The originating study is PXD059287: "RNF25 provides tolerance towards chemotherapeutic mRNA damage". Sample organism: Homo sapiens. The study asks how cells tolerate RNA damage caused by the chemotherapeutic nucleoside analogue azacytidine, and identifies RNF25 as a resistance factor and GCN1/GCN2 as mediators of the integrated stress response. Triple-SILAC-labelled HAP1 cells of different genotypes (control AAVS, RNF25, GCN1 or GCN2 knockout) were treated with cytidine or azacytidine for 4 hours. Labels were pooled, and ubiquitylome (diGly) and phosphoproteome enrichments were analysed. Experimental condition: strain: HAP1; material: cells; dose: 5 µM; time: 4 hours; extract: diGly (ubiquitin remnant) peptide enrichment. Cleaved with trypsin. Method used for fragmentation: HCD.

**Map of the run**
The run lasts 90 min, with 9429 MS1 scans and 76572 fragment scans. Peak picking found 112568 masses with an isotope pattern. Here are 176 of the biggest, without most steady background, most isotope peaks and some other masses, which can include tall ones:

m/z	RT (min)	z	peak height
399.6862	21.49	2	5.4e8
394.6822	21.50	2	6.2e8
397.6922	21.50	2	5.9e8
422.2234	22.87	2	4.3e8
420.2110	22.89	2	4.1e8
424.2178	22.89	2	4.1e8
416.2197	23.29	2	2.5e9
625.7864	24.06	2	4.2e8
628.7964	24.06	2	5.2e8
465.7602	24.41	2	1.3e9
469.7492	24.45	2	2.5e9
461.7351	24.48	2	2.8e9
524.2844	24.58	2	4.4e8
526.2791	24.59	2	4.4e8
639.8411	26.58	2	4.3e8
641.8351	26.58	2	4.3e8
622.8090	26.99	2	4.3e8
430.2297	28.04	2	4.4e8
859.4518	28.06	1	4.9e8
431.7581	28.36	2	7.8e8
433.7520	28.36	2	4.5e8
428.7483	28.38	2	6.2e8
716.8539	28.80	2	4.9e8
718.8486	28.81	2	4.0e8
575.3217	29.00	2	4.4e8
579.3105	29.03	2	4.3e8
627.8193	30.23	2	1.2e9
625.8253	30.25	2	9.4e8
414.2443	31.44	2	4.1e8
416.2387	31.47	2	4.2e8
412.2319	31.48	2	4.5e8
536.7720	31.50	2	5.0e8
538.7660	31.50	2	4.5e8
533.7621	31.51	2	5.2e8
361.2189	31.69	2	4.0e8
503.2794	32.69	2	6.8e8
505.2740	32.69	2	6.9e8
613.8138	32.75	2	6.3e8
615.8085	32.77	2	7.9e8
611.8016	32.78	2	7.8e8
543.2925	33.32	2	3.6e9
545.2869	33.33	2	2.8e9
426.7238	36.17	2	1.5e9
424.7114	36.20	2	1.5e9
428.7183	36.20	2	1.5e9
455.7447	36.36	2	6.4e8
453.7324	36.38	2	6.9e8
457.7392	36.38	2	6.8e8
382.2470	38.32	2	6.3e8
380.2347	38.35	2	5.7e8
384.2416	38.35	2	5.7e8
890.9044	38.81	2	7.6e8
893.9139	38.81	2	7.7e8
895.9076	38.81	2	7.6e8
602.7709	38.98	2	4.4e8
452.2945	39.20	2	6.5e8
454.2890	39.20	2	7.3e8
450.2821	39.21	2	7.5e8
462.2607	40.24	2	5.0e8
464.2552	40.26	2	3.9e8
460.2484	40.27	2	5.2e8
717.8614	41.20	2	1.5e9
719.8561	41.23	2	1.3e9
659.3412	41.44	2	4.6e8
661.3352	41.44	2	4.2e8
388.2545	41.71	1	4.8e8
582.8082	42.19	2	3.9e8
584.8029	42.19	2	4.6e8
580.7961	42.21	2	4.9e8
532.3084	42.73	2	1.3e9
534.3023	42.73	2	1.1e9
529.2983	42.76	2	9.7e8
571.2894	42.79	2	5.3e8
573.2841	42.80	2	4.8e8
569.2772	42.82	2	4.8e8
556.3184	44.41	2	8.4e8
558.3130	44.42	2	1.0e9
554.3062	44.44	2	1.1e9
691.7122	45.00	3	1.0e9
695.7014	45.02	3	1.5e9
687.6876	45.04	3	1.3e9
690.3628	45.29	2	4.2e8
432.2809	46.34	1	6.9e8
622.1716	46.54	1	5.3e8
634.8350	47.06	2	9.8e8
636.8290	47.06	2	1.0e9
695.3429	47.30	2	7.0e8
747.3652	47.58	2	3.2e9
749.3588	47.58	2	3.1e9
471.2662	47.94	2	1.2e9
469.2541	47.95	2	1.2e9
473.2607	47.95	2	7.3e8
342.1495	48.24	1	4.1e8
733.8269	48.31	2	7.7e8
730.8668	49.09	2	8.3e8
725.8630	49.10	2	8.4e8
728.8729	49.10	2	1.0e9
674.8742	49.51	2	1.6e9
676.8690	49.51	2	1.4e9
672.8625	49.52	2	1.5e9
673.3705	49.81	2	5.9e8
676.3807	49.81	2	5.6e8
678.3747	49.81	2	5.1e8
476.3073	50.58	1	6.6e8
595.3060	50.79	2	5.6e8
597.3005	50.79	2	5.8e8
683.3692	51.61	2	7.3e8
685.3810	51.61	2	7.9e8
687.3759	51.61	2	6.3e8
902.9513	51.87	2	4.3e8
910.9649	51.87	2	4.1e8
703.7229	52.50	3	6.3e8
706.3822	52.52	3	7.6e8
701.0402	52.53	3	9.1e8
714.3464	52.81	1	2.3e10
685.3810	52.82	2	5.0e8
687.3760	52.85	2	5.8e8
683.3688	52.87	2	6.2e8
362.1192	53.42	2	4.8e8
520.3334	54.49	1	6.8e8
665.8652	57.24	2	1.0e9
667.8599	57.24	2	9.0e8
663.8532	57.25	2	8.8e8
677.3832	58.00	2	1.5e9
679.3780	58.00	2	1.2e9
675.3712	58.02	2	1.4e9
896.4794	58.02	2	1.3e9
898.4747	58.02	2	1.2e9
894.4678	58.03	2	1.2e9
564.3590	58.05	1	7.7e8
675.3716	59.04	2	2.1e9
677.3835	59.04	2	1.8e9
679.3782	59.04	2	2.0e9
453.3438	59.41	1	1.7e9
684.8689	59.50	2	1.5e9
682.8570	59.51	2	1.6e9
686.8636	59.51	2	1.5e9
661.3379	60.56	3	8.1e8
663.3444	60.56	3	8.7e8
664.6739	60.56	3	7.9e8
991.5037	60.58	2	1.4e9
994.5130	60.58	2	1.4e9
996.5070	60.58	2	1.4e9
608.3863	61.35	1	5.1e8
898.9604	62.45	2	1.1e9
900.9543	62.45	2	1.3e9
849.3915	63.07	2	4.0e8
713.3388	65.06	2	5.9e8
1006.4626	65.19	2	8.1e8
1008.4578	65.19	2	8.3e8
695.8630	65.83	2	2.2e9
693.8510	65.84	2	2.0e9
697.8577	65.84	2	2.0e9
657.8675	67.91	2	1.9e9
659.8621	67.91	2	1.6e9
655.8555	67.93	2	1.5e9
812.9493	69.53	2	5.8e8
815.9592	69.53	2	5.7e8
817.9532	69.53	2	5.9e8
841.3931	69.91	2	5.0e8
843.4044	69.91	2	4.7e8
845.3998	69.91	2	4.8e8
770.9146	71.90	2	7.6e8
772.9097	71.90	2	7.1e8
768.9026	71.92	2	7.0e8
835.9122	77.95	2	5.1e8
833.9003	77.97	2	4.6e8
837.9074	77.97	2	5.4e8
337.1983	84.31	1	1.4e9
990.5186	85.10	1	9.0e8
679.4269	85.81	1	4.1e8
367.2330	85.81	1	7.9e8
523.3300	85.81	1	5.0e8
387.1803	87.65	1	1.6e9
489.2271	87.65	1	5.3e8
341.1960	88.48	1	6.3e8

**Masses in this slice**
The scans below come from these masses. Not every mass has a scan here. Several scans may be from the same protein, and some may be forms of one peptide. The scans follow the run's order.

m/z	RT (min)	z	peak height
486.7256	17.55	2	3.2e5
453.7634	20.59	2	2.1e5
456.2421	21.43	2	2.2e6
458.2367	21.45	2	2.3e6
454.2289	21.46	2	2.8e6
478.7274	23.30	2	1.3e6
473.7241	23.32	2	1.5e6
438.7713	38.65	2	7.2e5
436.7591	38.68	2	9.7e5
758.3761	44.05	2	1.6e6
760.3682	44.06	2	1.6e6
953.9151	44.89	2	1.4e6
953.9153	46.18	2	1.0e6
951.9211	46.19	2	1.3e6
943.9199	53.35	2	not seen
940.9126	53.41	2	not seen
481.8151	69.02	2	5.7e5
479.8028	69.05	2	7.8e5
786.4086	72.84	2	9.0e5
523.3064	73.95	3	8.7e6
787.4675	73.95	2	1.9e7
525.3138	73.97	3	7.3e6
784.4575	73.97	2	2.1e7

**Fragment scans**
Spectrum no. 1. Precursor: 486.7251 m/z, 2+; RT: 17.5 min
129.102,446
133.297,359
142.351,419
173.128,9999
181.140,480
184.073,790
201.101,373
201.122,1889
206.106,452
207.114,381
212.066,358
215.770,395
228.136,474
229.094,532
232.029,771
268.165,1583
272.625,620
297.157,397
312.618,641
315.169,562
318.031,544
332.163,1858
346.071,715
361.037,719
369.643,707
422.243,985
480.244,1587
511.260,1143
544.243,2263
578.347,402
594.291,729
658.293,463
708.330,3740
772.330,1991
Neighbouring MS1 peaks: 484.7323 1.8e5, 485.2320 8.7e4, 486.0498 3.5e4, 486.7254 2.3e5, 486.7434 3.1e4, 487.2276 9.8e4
Plausible peptides:
1. SINNPDM[+15.9949]R[+10.0083] (near certain)
Protein: ATP-citrate synthase (ACLY, P53396)
Matched peaks: {"a2+": 173.128, "b2+": 201.122, "int. IN": 228.136, "int. NN": 229.094, "y2-CH4SO+": 268.165, "y4++": 272.625, "b3-H2O+": 297.157, "b3+": 315.169, "y2+": 332.163, "y4-CH4SO+": 480.244, "y4+": 544.243, "y5-CH4SO+": 594.291, "y5+": 658.293, "y6-CH4SO+": 708.330, "y6+": 772.330}

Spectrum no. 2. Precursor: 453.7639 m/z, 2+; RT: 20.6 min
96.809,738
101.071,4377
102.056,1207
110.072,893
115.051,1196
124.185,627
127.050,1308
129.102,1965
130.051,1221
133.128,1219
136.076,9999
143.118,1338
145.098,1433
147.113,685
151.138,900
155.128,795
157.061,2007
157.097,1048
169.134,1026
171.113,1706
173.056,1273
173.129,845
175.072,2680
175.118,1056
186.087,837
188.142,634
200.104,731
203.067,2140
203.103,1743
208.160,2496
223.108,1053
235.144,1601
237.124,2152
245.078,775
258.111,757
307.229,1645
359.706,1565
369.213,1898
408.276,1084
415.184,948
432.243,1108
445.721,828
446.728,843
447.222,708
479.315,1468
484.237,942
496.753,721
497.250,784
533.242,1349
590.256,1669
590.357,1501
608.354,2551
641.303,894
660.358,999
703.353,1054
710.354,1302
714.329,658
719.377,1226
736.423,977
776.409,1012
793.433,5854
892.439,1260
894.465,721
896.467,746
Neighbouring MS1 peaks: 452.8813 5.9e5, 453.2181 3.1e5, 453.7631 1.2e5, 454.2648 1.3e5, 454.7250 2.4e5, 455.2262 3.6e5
Plausible peptides:
1. LGQEATVGK[+4.0251] (near certain)
Protein: ATP-citrate synthase (ACLY, P53396)
Matched peaks: {"imm Q": 101.071, "imm E": 102.056, "y1-H2O+": 133.128, "a2+": 143.118, "y1+": 151.138, "b2+": 171.113, "y2+": 208.160, "y3+": 307.229, "y7-H2O++": 359.706, "y4+": 408.276, "y5+": 479.315, "y6+": 608.354, "y7-NH3+": 719.377, "y7+": 736.423, "y8-NH3+": 776.409, "y8+": 793.433}

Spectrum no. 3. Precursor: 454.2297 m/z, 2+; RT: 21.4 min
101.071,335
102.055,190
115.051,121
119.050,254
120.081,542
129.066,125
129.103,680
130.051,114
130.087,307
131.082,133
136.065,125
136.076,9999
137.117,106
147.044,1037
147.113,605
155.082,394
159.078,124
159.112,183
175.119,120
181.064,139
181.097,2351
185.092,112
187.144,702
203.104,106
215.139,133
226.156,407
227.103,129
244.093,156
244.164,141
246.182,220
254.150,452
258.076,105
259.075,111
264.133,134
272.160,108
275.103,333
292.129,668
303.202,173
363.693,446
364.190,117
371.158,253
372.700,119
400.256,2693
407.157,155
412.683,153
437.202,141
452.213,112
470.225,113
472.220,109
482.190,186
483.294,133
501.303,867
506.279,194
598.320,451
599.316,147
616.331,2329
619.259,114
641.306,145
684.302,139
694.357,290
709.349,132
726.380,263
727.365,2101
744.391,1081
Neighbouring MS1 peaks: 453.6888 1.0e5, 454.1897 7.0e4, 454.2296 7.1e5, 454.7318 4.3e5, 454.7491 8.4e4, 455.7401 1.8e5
Plausible peptides:
1. YQDTPGVK (near certain)
Protein: ATP-citrate synthase (ACLY, P53396)
Matched peaks: {"imm Q": 101.071, "y1-H2O+": 129.103, "y1-NH3+": 130.087, "imm Y": 136.076, "y1+": 147.113, "int. PG": 155.082, "int. QD": 244.093, "y2+": 246.182, "int. PGV": 254.150, "a2+": 264.133, "b2-NH3+": 275.103, "b2+": 292.129, "y3+": 303.202, "y7-H2O++": 363.693, "int. DTPG": 371.158, "y7++": 372.700, "y4+": 400.256, "b3+": 407.157, "y5-H2O+": 483.294, "y5+": 501.303, "y6-H2O+": 598.320, "y6+": 616.331, "y7-H2O+": 726.380, "y7-NH3+": 727.365, "y7+": 744.391}

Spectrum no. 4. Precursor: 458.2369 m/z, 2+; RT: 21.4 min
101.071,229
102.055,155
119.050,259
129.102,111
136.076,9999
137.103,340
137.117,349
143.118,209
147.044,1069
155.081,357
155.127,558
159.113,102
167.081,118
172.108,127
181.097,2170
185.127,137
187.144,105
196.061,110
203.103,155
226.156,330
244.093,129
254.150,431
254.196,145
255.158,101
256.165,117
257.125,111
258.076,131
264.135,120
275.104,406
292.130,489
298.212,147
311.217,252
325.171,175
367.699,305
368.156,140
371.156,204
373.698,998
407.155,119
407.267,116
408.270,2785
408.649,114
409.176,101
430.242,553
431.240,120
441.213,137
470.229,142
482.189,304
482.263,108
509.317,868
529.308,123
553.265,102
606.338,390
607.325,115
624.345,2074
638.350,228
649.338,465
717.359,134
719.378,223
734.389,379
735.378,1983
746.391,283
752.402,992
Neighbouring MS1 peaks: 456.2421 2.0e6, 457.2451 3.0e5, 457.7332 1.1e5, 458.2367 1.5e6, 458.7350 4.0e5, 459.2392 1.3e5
Against scan 3, this peptide measures about 8.01 Da heavier. The peaks in common include that scan's b2+ and b3+. Moved by the same mass: that scan's y1+ to 155.127, y2+ to 254.196, y3+ to 311.217, y4+ to 408.270, y5+ to 509.317.
Plausible peptides:
1. YQDTPGVK[+8.0142] (near certain)
Protein: ATP-citrate synthase (ACLY, P53396)
Matched peaks: {"imm Q": 101.071, "imm Y": 136.076, "y1-H2O+": 137.117, "int. PG": 155.081, "y1+": 155.127, "int. QD": 244.093, "int. PGV": 254.150, "y2+": 254.196, "a2+": 264.135, "b2-NH3+": 275.104, "b2+": 292.130, "y3+": 311.217, "y7-H2O++": 367.699, "int. DTPG": 371.156, "b3+": 407.155, "y4+": 408.270, "y5+": 509.317, "y6-H2O+": 606.338, "y6+": 624.345, "y7-H2O+": 734.389, "y7-NH3+": 735.378, "y7+": 752.402}

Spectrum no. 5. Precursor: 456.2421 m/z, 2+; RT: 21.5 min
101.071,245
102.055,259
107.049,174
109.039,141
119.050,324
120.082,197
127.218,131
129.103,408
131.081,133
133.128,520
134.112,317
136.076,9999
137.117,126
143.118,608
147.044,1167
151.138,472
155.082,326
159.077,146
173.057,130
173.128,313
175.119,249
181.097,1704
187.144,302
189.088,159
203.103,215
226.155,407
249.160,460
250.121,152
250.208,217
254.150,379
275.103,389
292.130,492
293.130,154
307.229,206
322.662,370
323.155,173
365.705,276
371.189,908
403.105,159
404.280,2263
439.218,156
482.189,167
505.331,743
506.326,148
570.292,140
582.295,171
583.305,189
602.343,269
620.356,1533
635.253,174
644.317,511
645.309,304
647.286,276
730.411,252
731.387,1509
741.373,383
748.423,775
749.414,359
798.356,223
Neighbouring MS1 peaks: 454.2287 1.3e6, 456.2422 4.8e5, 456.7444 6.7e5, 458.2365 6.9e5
Compared with scan 3, this peptide measures about 4.02 Da heavier. Shared peaks include scan 3's b2+. Moved by the same mass: scan 3's y1+ to 151.138, y2+ to 250.208, y3+ to 307.229, y4+ to 404.280, y5+ to 505.331.
Plausible peptides:
1. YQDTPGVK[+4.0251] (near certain)
Protein: ATP-citrate synthase (ACLY, P53396)
Matched peaks: {"imm Q": 101.071, "y1-H2O+": 133.128, "y1-NH3+": 134.112, "imm Y": 136.076, "y1+": 151.138, "int. PG": 155.082, "y2+": 250.208, "int. PGV": 254.150, "b2-NH3+": 275.103, "b2+": 292.130, "y3+": 307.229, "y7-H2O++": 365.705, "y4+": 404.280, "y5+": 505.331, "y6-H2O+": 602.343, "y6+": 620.356, "y7-H2O+": 730.411, "y7-NH3+": 731.387, "y7+": 748.423}

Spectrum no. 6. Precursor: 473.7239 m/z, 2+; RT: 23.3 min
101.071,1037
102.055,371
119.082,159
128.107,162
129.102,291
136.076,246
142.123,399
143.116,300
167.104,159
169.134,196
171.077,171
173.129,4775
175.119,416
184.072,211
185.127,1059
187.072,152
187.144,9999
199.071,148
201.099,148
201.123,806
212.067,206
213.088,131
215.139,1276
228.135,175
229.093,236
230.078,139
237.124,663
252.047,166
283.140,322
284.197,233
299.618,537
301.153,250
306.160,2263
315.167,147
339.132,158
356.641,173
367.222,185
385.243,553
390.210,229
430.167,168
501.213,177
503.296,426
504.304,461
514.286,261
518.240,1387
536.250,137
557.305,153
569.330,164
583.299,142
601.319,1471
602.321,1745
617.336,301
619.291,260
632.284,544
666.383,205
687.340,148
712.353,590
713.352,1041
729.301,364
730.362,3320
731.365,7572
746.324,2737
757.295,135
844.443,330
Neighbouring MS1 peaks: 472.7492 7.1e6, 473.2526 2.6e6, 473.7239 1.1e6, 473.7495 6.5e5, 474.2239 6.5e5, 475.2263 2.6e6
Compared with scan 1, the neutral mass is about 26.00 Da lighter. The peaks in common include that scan's b2+ and b3+. Moved by the same mass: scan 1's y2+ to 306.160, y4+ to 518.240, y5+ to 632.284, y6+ to 746.324.
Plausible peptides:
1. SINNPDMR (near certain)
Protein: ATP-citrate synthase (ACLY, P53396)
Matched peaks: {"a2+": 173.129, "y1+": 175.119, "b2+": 201.123, "y2+": 306.160, "b3+": 315.167, "y4-NH3+": 501.213, "y4+": 518.240, "y5+": 632.284, "y6-NH3+": 729.301, "y6+": 746.324}

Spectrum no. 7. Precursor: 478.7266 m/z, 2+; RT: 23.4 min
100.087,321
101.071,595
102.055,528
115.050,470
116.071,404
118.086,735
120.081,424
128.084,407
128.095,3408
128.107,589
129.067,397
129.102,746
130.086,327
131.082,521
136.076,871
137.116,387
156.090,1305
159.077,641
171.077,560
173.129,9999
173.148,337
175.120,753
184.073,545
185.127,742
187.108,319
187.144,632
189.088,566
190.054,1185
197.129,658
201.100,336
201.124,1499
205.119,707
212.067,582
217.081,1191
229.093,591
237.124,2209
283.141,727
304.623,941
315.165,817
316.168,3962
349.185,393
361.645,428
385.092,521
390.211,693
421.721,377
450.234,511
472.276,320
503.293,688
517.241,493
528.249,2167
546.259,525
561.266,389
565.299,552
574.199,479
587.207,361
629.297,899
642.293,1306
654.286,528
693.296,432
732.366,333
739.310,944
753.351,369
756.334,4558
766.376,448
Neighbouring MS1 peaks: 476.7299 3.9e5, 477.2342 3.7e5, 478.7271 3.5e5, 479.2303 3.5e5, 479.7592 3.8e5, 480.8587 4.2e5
Compared with scan 6, the neutral mass is about 10.01 Da heavier. The peaks in common include scan 6's b2+ and b3+. Shifted by that mass: that scan's y1+ to 185.127, y2+ to 316.168, y4+ to 528.249, y5+ to 642.293, y6+ to 756.334.
Plausible peptides:
1. SINNPDMR[+10.0083] (near certain)
Protein: ATP-citrate synthase (ACLY, P53396)
Matched peaks: {"a2+": 173.129, "y1+": 185.127, "int. NN-CO": 201.100, "b2+": 201.124, "int. NN": 229.093, "b3+": 315.165, "y2+": 316.168, "y4+": 528.249, "y5+": 642.293, "y6-NH3+": 739.310, "y6+": 756.334}

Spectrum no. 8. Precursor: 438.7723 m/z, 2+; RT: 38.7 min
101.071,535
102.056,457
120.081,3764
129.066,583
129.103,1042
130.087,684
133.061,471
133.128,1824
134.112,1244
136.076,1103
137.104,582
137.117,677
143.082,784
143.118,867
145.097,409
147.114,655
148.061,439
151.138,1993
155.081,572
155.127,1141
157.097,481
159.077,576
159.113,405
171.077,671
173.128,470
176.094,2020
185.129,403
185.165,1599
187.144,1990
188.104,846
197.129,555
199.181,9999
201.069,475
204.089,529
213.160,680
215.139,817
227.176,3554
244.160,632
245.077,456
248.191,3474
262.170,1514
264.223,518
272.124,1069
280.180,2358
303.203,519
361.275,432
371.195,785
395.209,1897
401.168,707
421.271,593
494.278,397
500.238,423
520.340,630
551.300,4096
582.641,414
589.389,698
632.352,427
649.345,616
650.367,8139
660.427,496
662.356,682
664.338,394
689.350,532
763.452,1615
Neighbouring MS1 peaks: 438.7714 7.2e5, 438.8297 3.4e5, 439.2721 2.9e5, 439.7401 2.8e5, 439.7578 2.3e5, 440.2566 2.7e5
Plausible peptides:
1. LLVGVDEK[+4.0251] (near certain)
Protein: ATP-citrate synthase (ACLY, P53396)
Matched peaks: {"imm E": 102.056, "int. VG-CO": 129.103, "y1-H2O+": 133.128, "y1-NH3+": 134.112, "y1+": 151.138, "int. VG": 157.097, "int. LV-CO": 185.165, "a2+": 199.181, "int. LV": 213.160, "b2+": 227.176, "int. DE": 245.077, "y2-H2O+": 262.170, "int. GVD": 272.124, "y2+": 280.180, "int. VGVD": 371.195, "y3+": 395.209, "int. GVDE": 401.168, "y4+": 494.278, "y5+": 551.300, "y6-H2O+": 632.352, "y6+": 650.367, "y7+": 763.452}

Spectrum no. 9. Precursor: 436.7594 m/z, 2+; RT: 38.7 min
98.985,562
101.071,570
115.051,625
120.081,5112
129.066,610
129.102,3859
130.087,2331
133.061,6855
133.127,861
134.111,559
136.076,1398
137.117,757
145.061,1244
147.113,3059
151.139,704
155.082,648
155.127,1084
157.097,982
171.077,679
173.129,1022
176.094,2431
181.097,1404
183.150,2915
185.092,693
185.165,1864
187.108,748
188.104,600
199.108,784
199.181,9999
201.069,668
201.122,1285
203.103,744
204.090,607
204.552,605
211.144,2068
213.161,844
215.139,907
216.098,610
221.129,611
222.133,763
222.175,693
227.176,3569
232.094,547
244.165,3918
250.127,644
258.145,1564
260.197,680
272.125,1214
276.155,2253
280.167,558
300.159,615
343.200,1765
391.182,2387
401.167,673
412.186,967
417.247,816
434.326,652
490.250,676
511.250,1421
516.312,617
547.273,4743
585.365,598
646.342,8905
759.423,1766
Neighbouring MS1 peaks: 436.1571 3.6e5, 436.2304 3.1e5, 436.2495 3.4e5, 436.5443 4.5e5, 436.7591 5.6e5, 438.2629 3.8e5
Relative to scan 8, the neutral mass is about 4.03 Da lighter. The peaks in common include scan 8's b2+. Shifted by that mass: that scan's y1+ to 147.113, y2+ to 276.155, y3+ to 391.182, y4+ to 490.250, y5+ to 547.273.
Plausible peptides:
1. LLVGVDEK (near certain)
Protein: ATP-citrate synthase (ACLY, P53396)
Matched peaks: {"y1-H2O+": 129.102, "y1-NH3+": 130.087, "y1+": 147.113, "a2+": 199.181, "b2+": 227.176, "y2-H2O+": 258.145, "int. GVD": 272.125, "y2+": 276.155, "y3+": 391.182, "int. GVDE": 401.167, "y4+": 490.250, "y5+": 547.273, "y6+": 646.342, "y7+": 759.423}

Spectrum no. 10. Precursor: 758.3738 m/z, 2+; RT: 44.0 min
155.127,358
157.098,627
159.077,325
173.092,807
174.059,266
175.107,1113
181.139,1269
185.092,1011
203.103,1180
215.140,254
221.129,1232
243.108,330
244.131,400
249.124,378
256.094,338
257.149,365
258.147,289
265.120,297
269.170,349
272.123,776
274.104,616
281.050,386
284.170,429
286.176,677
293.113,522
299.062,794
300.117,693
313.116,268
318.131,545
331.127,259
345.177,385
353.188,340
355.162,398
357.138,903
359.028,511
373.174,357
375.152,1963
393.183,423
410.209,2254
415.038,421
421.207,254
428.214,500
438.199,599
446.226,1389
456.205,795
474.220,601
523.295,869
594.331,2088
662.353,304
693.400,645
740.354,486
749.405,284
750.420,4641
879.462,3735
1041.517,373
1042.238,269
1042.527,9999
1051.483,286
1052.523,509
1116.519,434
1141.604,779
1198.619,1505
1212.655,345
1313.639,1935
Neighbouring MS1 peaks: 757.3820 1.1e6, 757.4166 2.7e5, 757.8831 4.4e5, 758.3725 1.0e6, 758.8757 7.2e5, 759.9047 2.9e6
Plausible peptides:
1. TTDGVYEGVAIGGDR[+6.0201] (near certain)
Protein: ATP-citrate synthase (ACLY, P53396)
Matched peaks: {"int. GV": 157.098, "a2+": 175.107, "y1+": 181.139, "b2-H2O+": 185.092, "b2+": 203.103, "int. TDG-H2O": 256.094, "int. YE-CO": 265.120, "int. DGV": 272.123, "int. TDG": 274.104, "int. YE": 293.113, "b3-H2O+": 300.117, "b3+": 318.131, "y3+": 353.188, "b4-H2O+": 357.138, "int. TDGV": 373.174, "b4+": 375.152, "y4-NH3+": 393.183, "y4+": 410.209, "a5+": 446.226, "b5-H2O+": 456.205, "b5+": 474.220, "y5+": 523.295, "y6+": 594.331, "y7+": 693.400, "y8+": 750.420, "y9+": 879.462, "y10+": 1042.527, "y11+": 1141.604, "y12+": 1198.619, "y13+": 1313.639}

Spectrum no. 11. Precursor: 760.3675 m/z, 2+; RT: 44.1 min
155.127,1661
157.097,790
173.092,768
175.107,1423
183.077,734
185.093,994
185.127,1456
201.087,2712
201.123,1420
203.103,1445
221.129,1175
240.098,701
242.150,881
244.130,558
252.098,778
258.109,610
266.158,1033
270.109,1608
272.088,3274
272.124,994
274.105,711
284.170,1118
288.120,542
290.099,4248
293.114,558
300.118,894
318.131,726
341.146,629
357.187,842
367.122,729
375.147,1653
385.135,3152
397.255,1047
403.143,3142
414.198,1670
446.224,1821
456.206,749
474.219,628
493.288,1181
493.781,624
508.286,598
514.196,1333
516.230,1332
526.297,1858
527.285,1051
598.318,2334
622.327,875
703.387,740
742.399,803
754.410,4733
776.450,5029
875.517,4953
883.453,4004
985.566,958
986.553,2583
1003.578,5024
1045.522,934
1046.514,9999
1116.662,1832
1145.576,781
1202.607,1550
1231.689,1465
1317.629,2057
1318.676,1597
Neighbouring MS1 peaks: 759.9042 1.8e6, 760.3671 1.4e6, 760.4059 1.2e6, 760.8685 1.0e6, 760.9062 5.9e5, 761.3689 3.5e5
Compared with scan 10, the neutral mass is about 3.99 Da heavier. The peaks in common include scan 10's b2+, b3+, b4+ and b5+. Shifted by that mass: scan 10's y1+ to 185.127, y4+ to 414.198, y5+ to 527.285, y6+ to 598.318, y8+ to 754.410.
Plausible peptides:
1. TTDGVYEGVAIGGDR[+10.0083] (near certain)
Protein: ATP-citrate synthase (ACLY, P53396)
Matched peaks: {"a2+": 175.107, "b2-H2O+": 185.093, "y1+": 185.127, "b2+": 203.103, "int. AIG": 242.150, "int. DGV": 272.124, "int. TDG": 274.105, "b3-H2O+": 300.118, "b3+": 318.131, "b4+": 375.147, "y4+": 414.198, "a5+": 446.224, "b5-H2O+": 456.206, "b5+": 474.219, "y5+": 527.285, "y6+": 598.318, "y8+": 754.410, "y9+": 883.453, "y10+": 1046.514, "y11+": 1145.576, "y12+": 1202.607, "y13+": 1317.629}

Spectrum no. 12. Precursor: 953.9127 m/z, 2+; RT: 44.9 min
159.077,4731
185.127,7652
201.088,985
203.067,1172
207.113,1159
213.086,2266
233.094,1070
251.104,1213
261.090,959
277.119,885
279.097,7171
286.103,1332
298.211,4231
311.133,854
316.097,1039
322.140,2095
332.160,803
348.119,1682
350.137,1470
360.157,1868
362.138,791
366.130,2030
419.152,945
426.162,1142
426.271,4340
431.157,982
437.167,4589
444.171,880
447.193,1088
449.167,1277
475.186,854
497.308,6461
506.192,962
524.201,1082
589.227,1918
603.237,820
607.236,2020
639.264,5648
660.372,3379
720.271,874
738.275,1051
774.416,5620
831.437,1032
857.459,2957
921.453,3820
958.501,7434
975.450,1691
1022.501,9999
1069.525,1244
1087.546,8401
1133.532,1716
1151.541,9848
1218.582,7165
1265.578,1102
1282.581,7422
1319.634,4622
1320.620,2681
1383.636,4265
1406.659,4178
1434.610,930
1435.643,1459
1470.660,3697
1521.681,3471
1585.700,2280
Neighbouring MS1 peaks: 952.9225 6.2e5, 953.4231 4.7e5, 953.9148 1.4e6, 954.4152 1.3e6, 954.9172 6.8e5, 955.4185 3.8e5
Plausible peptides:
1. SAYDSTMETM[+15.9949]NYAQIR[+10.0083] (near certain)
Protein: ATP-citrate synthase (ACLY, P53396)
Matched peaks: {"b2+": 159.077, "y1+": 185.127, "int. DS": 203.067, "int. TM": 233.094, "int. YD-CO": 251.104, "int. ME": 261.090, "int. YD": 279.097, "y2+": 298.211, "b3+": 322.140, "int. YDS-H2O": 348.119, "int. AYD": 350.137, "int. TME": 362.138, "int. YDS": 366.130, "b4-H2O+": 419.152, "y3+": 426.271, "b4+": 437.167, "int. STME": 449.167, "y4+": 497.308, "b5-H2O+": 506.192, "b5+": 524.201, "b6-H2O+": 607.236, "y5+": 660.372, "b7-H2O+": 738.275, "y6+": 774.416, "y7+": 921.453, "y8-CH4SO+": 958.501, "y8+": 1022.501, "y9-CH4SO+": 1087.546, "y9-H2O+": 1133.532, "y9+": 1151.541, "y10-CH4SO+": 1218.582, "y10+": 1282.581, "y11-CH4SO+": 1319.634, "y11+": 1383.636, "y12-CH4SO+": 1406.659, "y12+": 1470.660, "y13-CH4SO+": 1521.681, "y13+": 1585.700}

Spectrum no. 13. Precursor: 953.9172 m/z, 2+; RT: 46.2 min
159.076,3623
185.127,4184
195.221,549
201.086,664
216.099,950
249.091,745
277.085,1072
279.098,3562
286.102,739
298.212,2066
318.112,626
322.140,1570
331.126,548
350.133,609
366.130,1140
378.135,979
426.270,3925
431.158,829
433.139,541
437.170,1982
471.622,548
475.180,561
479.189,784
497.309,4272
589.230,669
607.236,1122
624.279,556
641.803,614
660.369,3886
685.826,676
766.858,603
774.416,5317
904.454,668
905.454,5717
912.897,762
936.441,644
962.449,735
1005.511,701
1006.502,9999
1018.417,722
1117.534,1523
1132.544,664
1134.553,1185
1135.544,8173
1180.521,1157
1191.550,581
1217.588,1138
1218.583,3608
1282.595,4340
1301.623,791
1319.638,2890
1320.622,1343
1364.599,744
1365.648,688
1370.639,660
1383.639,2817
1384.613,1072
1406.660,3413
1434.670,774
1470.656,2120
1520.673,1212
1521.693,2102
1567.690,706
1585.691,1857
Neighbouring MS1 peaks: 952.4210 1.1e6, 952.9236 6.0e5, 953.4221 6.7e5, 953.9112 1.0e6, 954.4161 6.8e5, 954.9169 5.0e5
Same precursor as scan 12. A modification may sit on another residue here, which would move the fragments between the two sites. Shared peaks include that scan's y3+, y4+, y5+, y6+, y10+, y11+, y12+ and y13+.
Plausible peptides:
1. SAYDSTM[+15.9949]ETMNYAQIR[+10.0083] (near certain)
Protein: ATP-citrate synthase (ACLY, P53396)
Matched peaks: {"b2+": 159.076, "y1+": 185.127, "int. TM[+15.9949]": 249.091, "int. M[+15.9949]E": 277.085, "int. YD": 279.098, "y2+": 298.212, "b3+": 322.140, "int. AYD": 350.133, "int. YDS": 366.130, "int. TM[+15.9949]E": 378.135, "y3+": 426.270, "b4+": 437.170, "y4+": 497.309, "b6-H2O+": 607.236, "y10++": 641.803, "y5+": 660.369, "y6+": 774.416, "y7+": 905.454, "y8+": 1006.502, "y9-H2O+": 1117.534, "y9+": 1135.544, "y10-CH4SO+": 1218.583, "y10+": 1282.595, "y11-CH4SO+": 1319.638, "y11+": 1383.639, "y12-CH4SO+": 1406.660, "y12+": 1470.656, "y13-CH4SO+": 1521.693, "y13-H2O+": 1567.690, "y13+": 1585.691}

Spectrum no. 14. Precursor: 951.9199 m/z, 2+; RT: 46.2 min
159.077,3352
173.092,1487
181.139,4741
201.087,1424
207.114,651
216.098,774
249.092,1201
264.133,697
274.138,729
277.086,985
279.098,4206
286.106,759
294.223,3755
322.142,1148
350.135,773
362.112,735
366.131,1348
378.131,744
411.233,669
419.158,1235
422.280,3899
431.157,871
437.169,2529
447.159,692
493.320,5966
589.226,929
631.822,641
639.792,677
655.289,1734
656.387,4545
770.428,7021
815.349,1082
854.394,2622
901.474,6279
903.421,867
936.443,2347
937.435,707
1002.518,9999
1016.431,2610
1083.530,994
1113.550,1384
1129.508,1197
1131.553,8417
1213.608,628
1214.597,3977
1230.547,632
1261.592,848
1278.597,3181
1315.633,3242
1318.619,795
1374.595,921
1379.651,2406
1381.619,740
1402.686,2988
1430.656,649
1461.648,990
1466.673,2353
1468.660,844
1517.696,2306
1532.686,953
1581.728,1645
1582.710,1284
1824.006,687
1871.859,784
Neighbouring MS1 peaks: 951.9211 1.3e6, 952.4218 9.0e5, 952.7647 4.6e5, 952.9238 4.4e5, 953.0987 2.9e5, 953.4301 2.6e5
Relative to scan 12, the neutral mass is about 3.99 Da lighter. Shared peaks include that scan's b2+, b3+ and b4+. Moved by the same mass: scan 12's y1+ to 181.139, y2+ to 294.223, y3+ to 422.280, y4+ to 493.320, y5+ to 656.387.
Plausible peptides:
1. SAYDSTM[+15.9949]ETMNYAQIR[+6.0201] (near certain)
Protein: ATP-citrate synthase (ACLY, P53396)
Matched peaks: {"b2+": 159.077, "y1+": 181.139, "int. TM[+15.9949]": 249.092, "int. M[+15.9949]E": 277.086, "int. YD": 279.098, "y2+": 294.223, "b3+": 322.142, "int. AYD": 350.135, "int. YDS": 366.131, "b4-H2O+": 419.158, "y3+": 422.280, "b4+": 437.169, "y4+": 493.320, "y10++": 639.792, "y5+": 656.387, "y6+": 770.428, "y7+": 901.474, "y8+": 1002.518, "y9-H2O+": 1113.550, "y9+": 1131.553, "y10-CH4SO+": 1214.597, "y10+": 1278.597, "y11+": 1379.651, "y12-CH4SO+": 1402.686, "y12+": 1466.673, "y13-CH4SO+": 1517.696, "y13+": 1581.728}

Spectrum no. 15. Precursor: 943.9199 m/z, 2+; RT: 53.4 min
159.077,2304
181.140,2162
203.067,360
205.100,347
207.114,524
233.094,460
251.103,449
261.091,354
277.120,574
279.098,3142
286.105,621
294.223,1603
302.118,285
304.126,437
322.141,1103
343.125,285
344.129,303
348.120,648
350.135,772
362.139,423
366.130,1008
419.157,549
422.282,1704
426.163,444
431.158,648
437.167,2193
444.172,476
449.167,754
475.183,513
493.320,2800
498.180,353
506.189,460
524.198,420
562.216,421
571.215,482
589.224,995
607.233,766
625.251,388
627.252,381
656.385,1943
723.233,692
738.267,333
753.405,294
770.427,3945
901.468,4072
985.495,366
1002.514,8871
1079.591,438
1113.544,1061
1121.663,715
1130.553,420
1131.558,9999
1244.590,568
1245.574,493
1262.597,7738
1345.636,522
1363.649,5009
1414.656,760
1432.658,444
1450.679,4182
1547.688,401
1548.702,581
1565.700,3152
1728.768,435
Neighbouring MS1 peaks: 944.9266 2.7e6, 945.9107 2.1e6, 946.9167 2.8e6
Against scan 14, the neutral mass is about 16.00 Da lighter. Recurring here: scan 14's y2+, y3+, y4+, y5+, y6+, y7+, y8+ and y9+. Moved by the same mass: that scan's y10+ to 1262.597, y11+ to 1363.649, y12+ to 1450.679, y13+ to 1565.700.
Plausible peptides:
1. SAYDSTMETMNYAQIR[+6.0201] (near certain)
Protein: ATP-citrate synthase (ACLY, P53396)
Matched peaks: {"b2+": 159.077, "y1+": 181.140, "int. DS": 203.067, "int. TM-CO": 205.100, "int. TM": 233.094, "int. YD-CO": 251.103, "int. ME": 261.091, "int. YD": 279.098, "y2+": 294.223, "b3+": 322.141, "int. TME-H2O": 344.129, "int. YDS-H2O": 348.120, "int. AYD": 350.135, "int. TME": 362.139, "int. YDS": 366.130, "b4-H2O+": 419.157, "y3+": 422.282, "b4+": 437.167, "y4+": 493.320, "b5-H2O+": 506.189, "b5+": 524.198, "b6-H2O+": 607.233, "b6+": 625.251, "y5+": 656.385, "y6-NH3+": 753.405, "y6+": 770.427, "y7+": 901.468, "y8-NH3+": 985.495, "y8+": 1002.514, "y9-H2O+": 1113.544, "y9+": 1131.558, "y10-H2O+": 1244.590, "y10-NH3+": 1245.574, "y10+": 1262.597, "y11-H2O+": 1345.636, "y11+": 1363.649, "y12-H2O+": 1432.658, "y12+": 1450.679, "y13-H2O+": 1547.688, "y13-H2O+ M+1": 1548.702, "y13+": 1565.700, "y14+": 1728.768}

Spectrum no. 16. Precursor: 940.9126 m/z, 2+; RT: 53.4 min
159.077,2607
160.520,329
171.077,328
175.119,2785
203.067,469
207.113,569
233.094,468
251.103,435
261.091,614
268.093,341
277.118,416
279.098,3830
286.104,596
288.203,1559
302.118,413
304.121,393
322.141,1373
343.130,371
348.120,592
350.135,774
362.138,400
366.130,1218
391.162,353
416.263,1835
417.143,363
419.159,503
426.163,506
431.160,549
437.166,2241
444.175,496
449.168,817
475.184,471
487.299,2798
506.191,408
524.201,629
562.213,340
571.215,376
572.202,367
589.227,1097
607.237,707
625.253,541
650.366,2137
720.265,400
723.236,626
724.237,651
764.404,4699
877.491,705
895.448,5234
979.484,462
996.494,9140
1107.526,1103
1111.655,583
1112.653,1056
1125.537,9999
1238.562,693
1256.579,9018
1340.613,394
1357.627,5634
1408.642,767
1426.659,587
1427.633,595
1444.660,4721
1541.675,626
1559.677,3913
Relative to scan 15, this peptide measures about 6.01 Da lighter. Shared peaks include that scan's b2+, b3+, b4+, b5+ and b6+. Moved by the same mass: scan 15's y1+ to 175.119, y2+ to 288.203, y3+ to 416.263, y4+ to 487.299, y5+ to 650.366.
Plausible peptides:
1. SAYDSTMETMNYAQIR (near certain)
Protein: ATP-citrate synthase (ACLY, P53396)
Matched peaks: {"b2+": 159.077, "y1+": 175.119, "int. DS": 203.067, "int. TM": 233.094, "int. YD-CO": 251.103, "int. ME": 261.091, "int. YD": 279.098, "y2+": 288.203, "b3+": 322.141, "int. YDS-H2O": 348.120, "int. AYD": 350.135, "int. TME": 362.138, "int. YDS": 366.130, "y3+": 416.263, "b4-H2O+": 419.159, "b4+": 437.166, "int. STME": 449.168, "y4+": 487.299, "b5-H2O+": 506.191, "b5+": 524.201, "b6-H2O+": 607.237, "b6+": 625.253, "y5+": 650.366, "y6+": 764.404, "y7+": 895.448, "y8+": 996.494, "y9-H2O+": 1107.526, "y9+": 1125.537, "y10-H2O+": 1238.562, "y10+": 1256.579, "y11+": 1357.627, "y12-H2O+": 1426.659, "y12-NH3+": 1427.633, "y12+": 1444.660, "y13-H2O+": 1541.675, "y13+": 1559.677}

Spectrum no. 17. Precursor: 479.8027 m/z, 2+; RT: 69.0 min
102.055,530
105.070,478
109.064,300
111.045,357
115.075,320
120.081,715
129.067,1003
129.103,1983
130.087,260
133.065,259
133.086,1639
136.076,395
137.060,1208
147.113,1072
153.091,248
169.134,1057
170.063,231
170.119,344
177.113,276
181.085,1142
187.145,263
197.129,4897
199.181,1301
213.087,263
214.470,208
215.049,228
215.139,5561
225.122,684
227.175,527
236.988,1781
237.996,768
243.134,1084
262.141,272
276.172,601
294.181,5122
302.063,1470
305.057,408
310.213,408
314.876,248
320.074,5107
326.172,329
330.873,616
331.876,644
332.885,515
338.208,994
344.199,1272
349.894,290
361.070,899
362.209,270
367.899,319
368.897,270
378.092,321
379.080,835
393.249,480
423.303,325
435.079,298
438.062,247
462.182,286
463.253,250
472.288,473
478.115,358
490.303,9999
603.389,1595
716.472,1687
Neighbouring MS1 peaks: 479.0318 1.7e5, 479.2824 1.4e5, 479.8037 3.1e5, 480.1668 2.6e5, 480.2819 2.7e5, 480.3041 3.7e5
Plausible peptides:
1. EILIPVFK (near certain)
Protein: ATP-citrate synthase (ACLY, P53396)
Matched peaks: {"a1+": 102.055, "imm F": 120.081, "y1-H2O+": 129.103, "y1-NH3+": 130.087, "y1+": 147.113, "int. PV-CO": 169.134, "int. PV": 197.129, "int. IL-CO": 199.181, "a2+": 215.139, "b2-H2O+": 225.122, "int. IL": 227.175, "b2+": 243.134, "y2-H2O+": 276.172, "y2+": 294.181, "int. IPV": 310.213, "b3-H2O+": 338.208, "int. PVF": 344.199, "y3+": 393.249, "y4-H2O+": 472.288, "y4+": 490.303, "y5+": 603.389, "y6+": 716.472}

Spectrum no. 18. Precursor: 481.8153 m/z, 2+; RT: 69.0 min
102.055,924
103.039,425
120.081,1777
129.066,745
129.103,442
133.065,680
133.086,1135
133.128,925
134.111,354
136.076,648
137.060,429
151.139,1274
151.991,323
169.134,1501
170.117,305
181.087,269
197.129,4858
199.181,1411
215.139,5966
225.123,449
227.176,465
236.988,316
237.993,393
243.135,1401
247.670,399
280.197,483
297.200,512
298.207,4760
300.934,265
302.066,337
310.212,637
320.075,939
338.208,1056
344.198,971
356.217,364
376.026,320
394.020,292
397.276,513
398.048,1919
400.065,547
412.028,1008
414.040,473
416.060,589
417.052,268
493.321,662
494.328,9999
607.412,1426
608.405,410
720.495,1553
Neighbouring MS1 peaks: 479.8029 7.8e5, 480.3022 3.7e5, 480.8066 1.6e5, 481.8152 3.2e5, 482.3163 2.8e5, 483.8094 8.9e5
Against scan 17, the neutral mass is about 4.03 Da heavier. Shared peaks include that scan's b2+. Shifted by that mass: scan 17's y1+ to 151.139, y2+ to 298.207, y3+ to 397.276, y4+ to 494.328, y5+ to 607.412.
Plausible peptides:
1. EILIPVFK[+4.0251] (near certain)
Protein: ATP-citrate synthase (ACLY, P53396)
Matched peaks: {"a1+": 102.055, "imm F": 120.081, "y1-H2O+": 133.128, "y1-NH3+": 134.111, "y1+": 151.139, "int. PV-CO": 169.134, "int. PV": 197.129, "int. IL-CO": 199.181, "a2+": 215.139, "b2-H2O+": 225.123, "int. IL": 227.176, "b2+": 243.135, "y4++": 247.670, "y2-H2O+": 280.197, "y2+": 298.207, "int. IPV": 310.212, "b3-H2O+": 338.208, "int. PVF": 344.198, "b3+": 356.217, "y3+": 397.276, "y4+": 494.328, "y5+": 607.412, "y6+": 720.495}

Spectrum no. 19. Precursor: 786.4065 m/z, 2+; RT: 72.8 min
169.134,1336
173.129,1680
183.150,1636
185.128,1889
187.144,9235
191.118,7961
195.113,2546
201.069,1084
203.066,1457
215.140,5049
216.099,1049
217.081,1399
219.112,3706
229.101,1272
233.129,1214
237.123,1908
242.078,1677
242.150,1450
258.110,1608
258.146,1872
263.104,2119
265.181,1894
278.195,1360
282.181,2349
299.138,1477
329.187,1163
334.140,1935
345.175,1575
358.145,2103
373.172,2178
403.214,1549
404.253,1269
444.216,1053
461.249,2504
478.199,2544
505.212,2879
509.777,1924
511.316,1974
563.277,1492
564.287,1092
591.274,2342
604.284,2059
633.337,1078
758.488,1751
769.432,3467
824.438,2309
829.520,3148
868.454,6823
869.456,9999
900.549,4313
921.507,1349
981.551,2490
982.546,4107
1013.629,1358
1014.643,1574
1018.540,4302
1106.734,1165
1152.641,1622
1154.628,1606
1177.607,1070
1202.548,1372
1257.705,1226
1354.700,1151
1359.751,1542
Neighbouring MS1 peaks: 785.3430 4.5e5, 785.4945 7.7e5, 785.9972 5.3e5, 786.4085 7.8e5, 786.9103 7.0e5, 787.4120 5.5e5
Plausible peptides:
1. AFDSGIIPMEFVNK[+4.0251] (near certain)
Protein: ATP-citrate synthase (ACLY, P53396)
Matched peaks: {"a2+": 191.118, "b2+": 219.112, "int. SGI": 258.146, "y2+": 265.181, "b3+": 334.140, "int. PME": 358.145, "int. DSGI": 373.172, "b5+": 478.199, "int. PMEF": 505.212, "y4+": 511.316, "b6+": 591.274, "int. PMEFV": 604.284, "y7+": 868.454, "y8+": 981.551}

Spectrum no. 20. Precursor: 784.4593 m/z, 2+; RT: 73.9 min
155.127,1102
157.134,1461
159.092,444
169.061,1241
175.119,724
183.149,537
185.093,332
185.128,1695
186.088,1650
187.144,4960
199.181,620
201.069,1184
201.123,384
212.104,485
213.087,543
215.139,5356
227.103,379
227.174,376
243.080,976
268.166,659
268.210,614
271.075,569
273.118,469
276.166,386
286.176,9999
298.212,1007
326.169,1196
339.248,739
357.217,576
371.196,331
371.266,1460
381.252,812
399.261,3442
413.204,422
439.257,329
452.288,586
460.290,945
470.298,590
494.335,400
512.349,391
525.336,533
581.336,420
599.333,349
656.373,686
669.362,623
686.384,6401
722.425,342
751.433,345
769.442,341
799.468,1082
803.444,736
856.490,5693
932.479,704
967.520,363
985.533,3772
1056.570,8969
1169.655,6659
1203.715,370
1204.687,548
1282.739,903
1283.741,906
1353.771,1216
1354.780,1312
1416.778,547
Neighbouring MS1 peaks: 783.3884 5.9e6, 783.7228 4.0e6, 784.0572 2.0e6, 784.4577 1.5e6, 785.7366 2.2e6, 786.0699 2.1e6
Plausible peptides:
1. TIAIIAEGIPEALTR (near certain)
Protein: ATP-citrate synthase (ACLY, P53396)
Matched peaks: {"int. IA-CO": 157.134, "y1+": 175.119, "int. IA": 185.128, "a2+": 187.144, "int. II-CO": 199.181, "b2+": 215.139, "int. PE": 227.103, "int. II": 227.174, "b3-H2O+": 268.166, "y2+": 276.166, "b3+": 286.176, "int. IAI": 298.212, "a4+": 371.266, "b4-H2O+": 381.252, "b4+": 399.261, "y4+": 460.290, "b5-H2O+": 494.335, "b5+": 512.349, "y6-NH3+": 669.362, "y6+": 686.384, "b8-H2O+": 751.433, "b8+": 769.442, "y7+": 799.468, "y8+": 856.490, "y9-H2O+": 967.520, "y9+": 985.533, "y10+": 1056.570, "y11+": 1169.655, "y12+": 1282.739, "y12+ M+1": 1283.741, "y13+": 1353.771, "y13+ M+1": 1354.780}

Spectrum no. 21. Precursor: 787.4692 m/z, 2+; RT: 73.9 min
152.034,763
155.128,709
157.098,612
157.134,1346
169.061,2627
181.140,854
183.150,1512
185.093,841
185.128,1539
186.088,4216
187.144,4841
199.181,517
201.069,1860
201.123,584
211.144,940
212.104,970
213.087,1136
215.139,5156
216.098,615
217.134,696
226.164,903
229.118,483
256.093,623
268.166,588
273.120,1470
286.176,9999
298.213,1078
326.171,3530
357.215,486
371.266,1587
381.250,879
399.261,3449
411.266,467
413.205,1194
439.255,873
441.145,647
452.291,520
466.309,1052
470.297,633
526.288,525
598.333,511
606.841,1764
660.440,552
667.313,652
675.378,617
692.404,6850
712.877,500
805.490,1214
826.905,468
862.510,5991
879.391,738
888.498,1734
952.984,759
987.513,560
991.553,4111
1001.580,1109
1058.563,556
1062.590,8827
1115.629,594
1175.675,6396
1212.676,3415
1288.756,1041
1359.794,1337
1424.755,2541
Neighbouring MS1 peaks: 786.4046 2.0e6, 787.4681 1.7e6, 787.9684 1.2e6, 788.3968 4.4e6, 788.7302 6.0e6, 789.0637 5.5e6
Against scan 20, this peptide measures about 6.02 Da heavier. Shared peaks include that scan's b2+, b3+ and b4+. Moved by the same mass: that scan's y1+ to 181.140, y4+ to 466.309, y6+ to 692.404, y7+ to 805.490, y8+ to 862.510.
Plausible peptides:
1. TIAIIAEGIPEALTR[+6.0201] (near certain)
Protein: ATP-citrate synthase (ACLY, P53396)
Matched peaks: {"int. IA-CO": 157.134, "y1+": 181.140, "int. IP-CO": 183.150, "int. IA": 185.128, "a2+": 187.144, "int. IP": 211.144, "b2+": 215.139, "b3-H2O+": 268.166, "b3+": 286.176, "int. IAI": 298.213, "a4+": 371.266, "b4-H2O+": 381.250, "b4+": 399.261, "y4+": 466.309, "y6-NH3+": 675.378, "y6+": 692.404, "y7+": 805.490, "y8+": 862.510, "y9+": 991.553, "y10+": 1062.590, "y11+": 1175.675, "y12+": 1288.756, "y13+": 1359.794}

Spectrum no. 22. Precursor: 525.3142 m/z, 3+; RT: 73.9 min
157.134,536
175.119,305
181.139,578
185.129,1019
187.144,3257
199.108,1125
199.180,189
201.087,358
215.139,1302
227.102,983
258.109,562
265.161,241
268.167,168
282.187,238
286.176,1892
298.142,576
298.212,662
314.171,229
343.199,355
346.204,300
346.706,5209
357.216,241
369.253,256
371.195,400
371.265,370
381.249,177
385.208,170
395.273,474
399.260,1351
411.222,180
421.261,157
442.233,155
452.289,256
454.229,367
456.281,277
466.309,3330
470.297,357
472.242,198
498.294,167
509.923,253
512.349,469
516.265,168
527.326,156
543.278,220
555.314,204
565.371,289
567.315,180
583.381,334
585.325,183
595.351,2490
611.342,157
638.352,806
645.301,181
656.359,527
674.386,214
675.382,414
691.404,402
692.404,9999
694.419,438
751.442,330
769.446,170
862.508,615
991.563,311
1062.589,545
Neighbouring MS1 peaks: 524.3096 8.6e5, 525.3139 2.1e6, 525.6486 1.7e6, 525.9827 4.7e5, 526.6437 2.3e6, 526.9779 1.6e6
Same neutral mass as scan 21, in a different charge state and at about the same time. Recurring here: scan 21's b2+, b3+, b4+, y1+, y4+, y6+, y8+ and y10+.
Plausible peptides:
1. TIAIIAEGIPEALTR[+6.0201] (near certain)
Protein: ATP-citrate synthase (ACLY, P53396)
Matched peaks: {"int. IA-CO": 157.134, "y1+": 181.139, "int. IA": 185.129, "a2+": 187.144, "int. PE-CO": 199.108, "int. AE": 201.087, "b2+": 215.139, "int. PE": 227.102, "int. AEG": 258.109, "y2-NH3+": 265.161, "b3-H2O+": 268.167, "y2+": 282.187, "b3+": 286.176, "int. PEA": 298.142, "int. IAI": 298.212, "int. IAE": 314.171, "y6++": 346.706, "int. AIIA": 369.253, "int. IAEG": 371.195, "a4+": 371.265, "b4-H2O+": 381.249, "y3+": 395.273, "b4+": 399.260, "int. IPEA": 411.222, "y4+": 466.309, "b5+": 512.349, "b6-H2O+": 565.371, "b6+": 583.381, "y5+": 595.351, "y6-NH3+": 675.382, "y6+": 692.404, "b7-H2O+": 694.419, "b8-H2O+": 751.442, "b8+": 769.446, "y8+": 862.508, "y10+": 1062.589}

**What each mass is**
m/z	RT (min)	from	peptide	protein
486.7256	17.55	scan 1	SINNPDM[+15.9949]R[+10.0083]	ACLY
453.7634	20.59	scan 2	LGQEATVGK[+4.0251]	ACLY
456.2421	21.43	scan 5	YQDTPGVK[+4.0251]	ACLY
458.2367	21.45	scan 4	YQDTPGVK[+8.0142]	ACLY
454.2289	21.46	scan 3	YQDTPGVK	ACLY
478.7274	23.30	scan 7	SINNPDMR[+10.0083]	ACLY
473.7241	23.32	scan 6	SINNPDMR	ACLY
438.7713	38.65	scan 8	LLVGVDEK[+4.0251]	ACLY
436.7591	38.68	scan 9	LLVGVDEK	ACLY
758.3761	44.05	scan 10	TTDGVYEGVAIGGDR[+6.0201]	ACLY
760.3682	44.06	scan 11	TTDGVYEGVAIGGDR[+10.0083]	ACLY
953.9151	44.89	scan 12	SAYDSTMETM[+15.9949]NYAQIR[+10.0083]	ACLY
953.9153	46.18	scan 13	SAYDSTM[+15.9949]ETMNYAQIR[+10.0083]	ACLY
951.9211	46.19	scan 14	SAYDSTM[+15.9949]ETMNYAQIR[+6.0201]	ACLY
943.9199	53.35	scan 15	SAYDSTMETMNYAQIR[+6.0201]	ACLY
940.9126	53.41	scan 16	SAYDSTMETMNYAQIR	ACLY
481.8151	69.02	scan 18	EILIPVFK[+4.0251]	ACLY
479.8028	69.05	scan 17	EILIPVFK	ACLY
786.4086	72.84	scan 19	AFDSGIIPMEFVNK[+4.0251]	ACLY
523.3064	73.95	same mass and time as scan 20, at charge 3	TIAIIAEGIPEALTR	ACLY
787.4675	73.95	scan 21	TIAIIAEGIPEALTR[+6.0201]	ACLY
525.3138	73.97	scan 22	TIAIIAEGIPEALTR[+6.0201]	ACLY
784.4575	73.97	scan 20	TIAIIAEGIPEALTR	ACLY

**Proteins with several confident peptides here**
- Scans 1, 2, 3, 4, 5, 6, 7, 8, 9, 10, 11, 12, 13, 14, 15, 16, 17, 18, 19, 20, 21 and 22: 9 peptides of ATP-citrate synthase (ACLY, P53396). These scans cover residues 89-97, 152-159, 547-554, 577-607, 677-691, 704-711, 949-962 and 979-986 of its 1101 residues.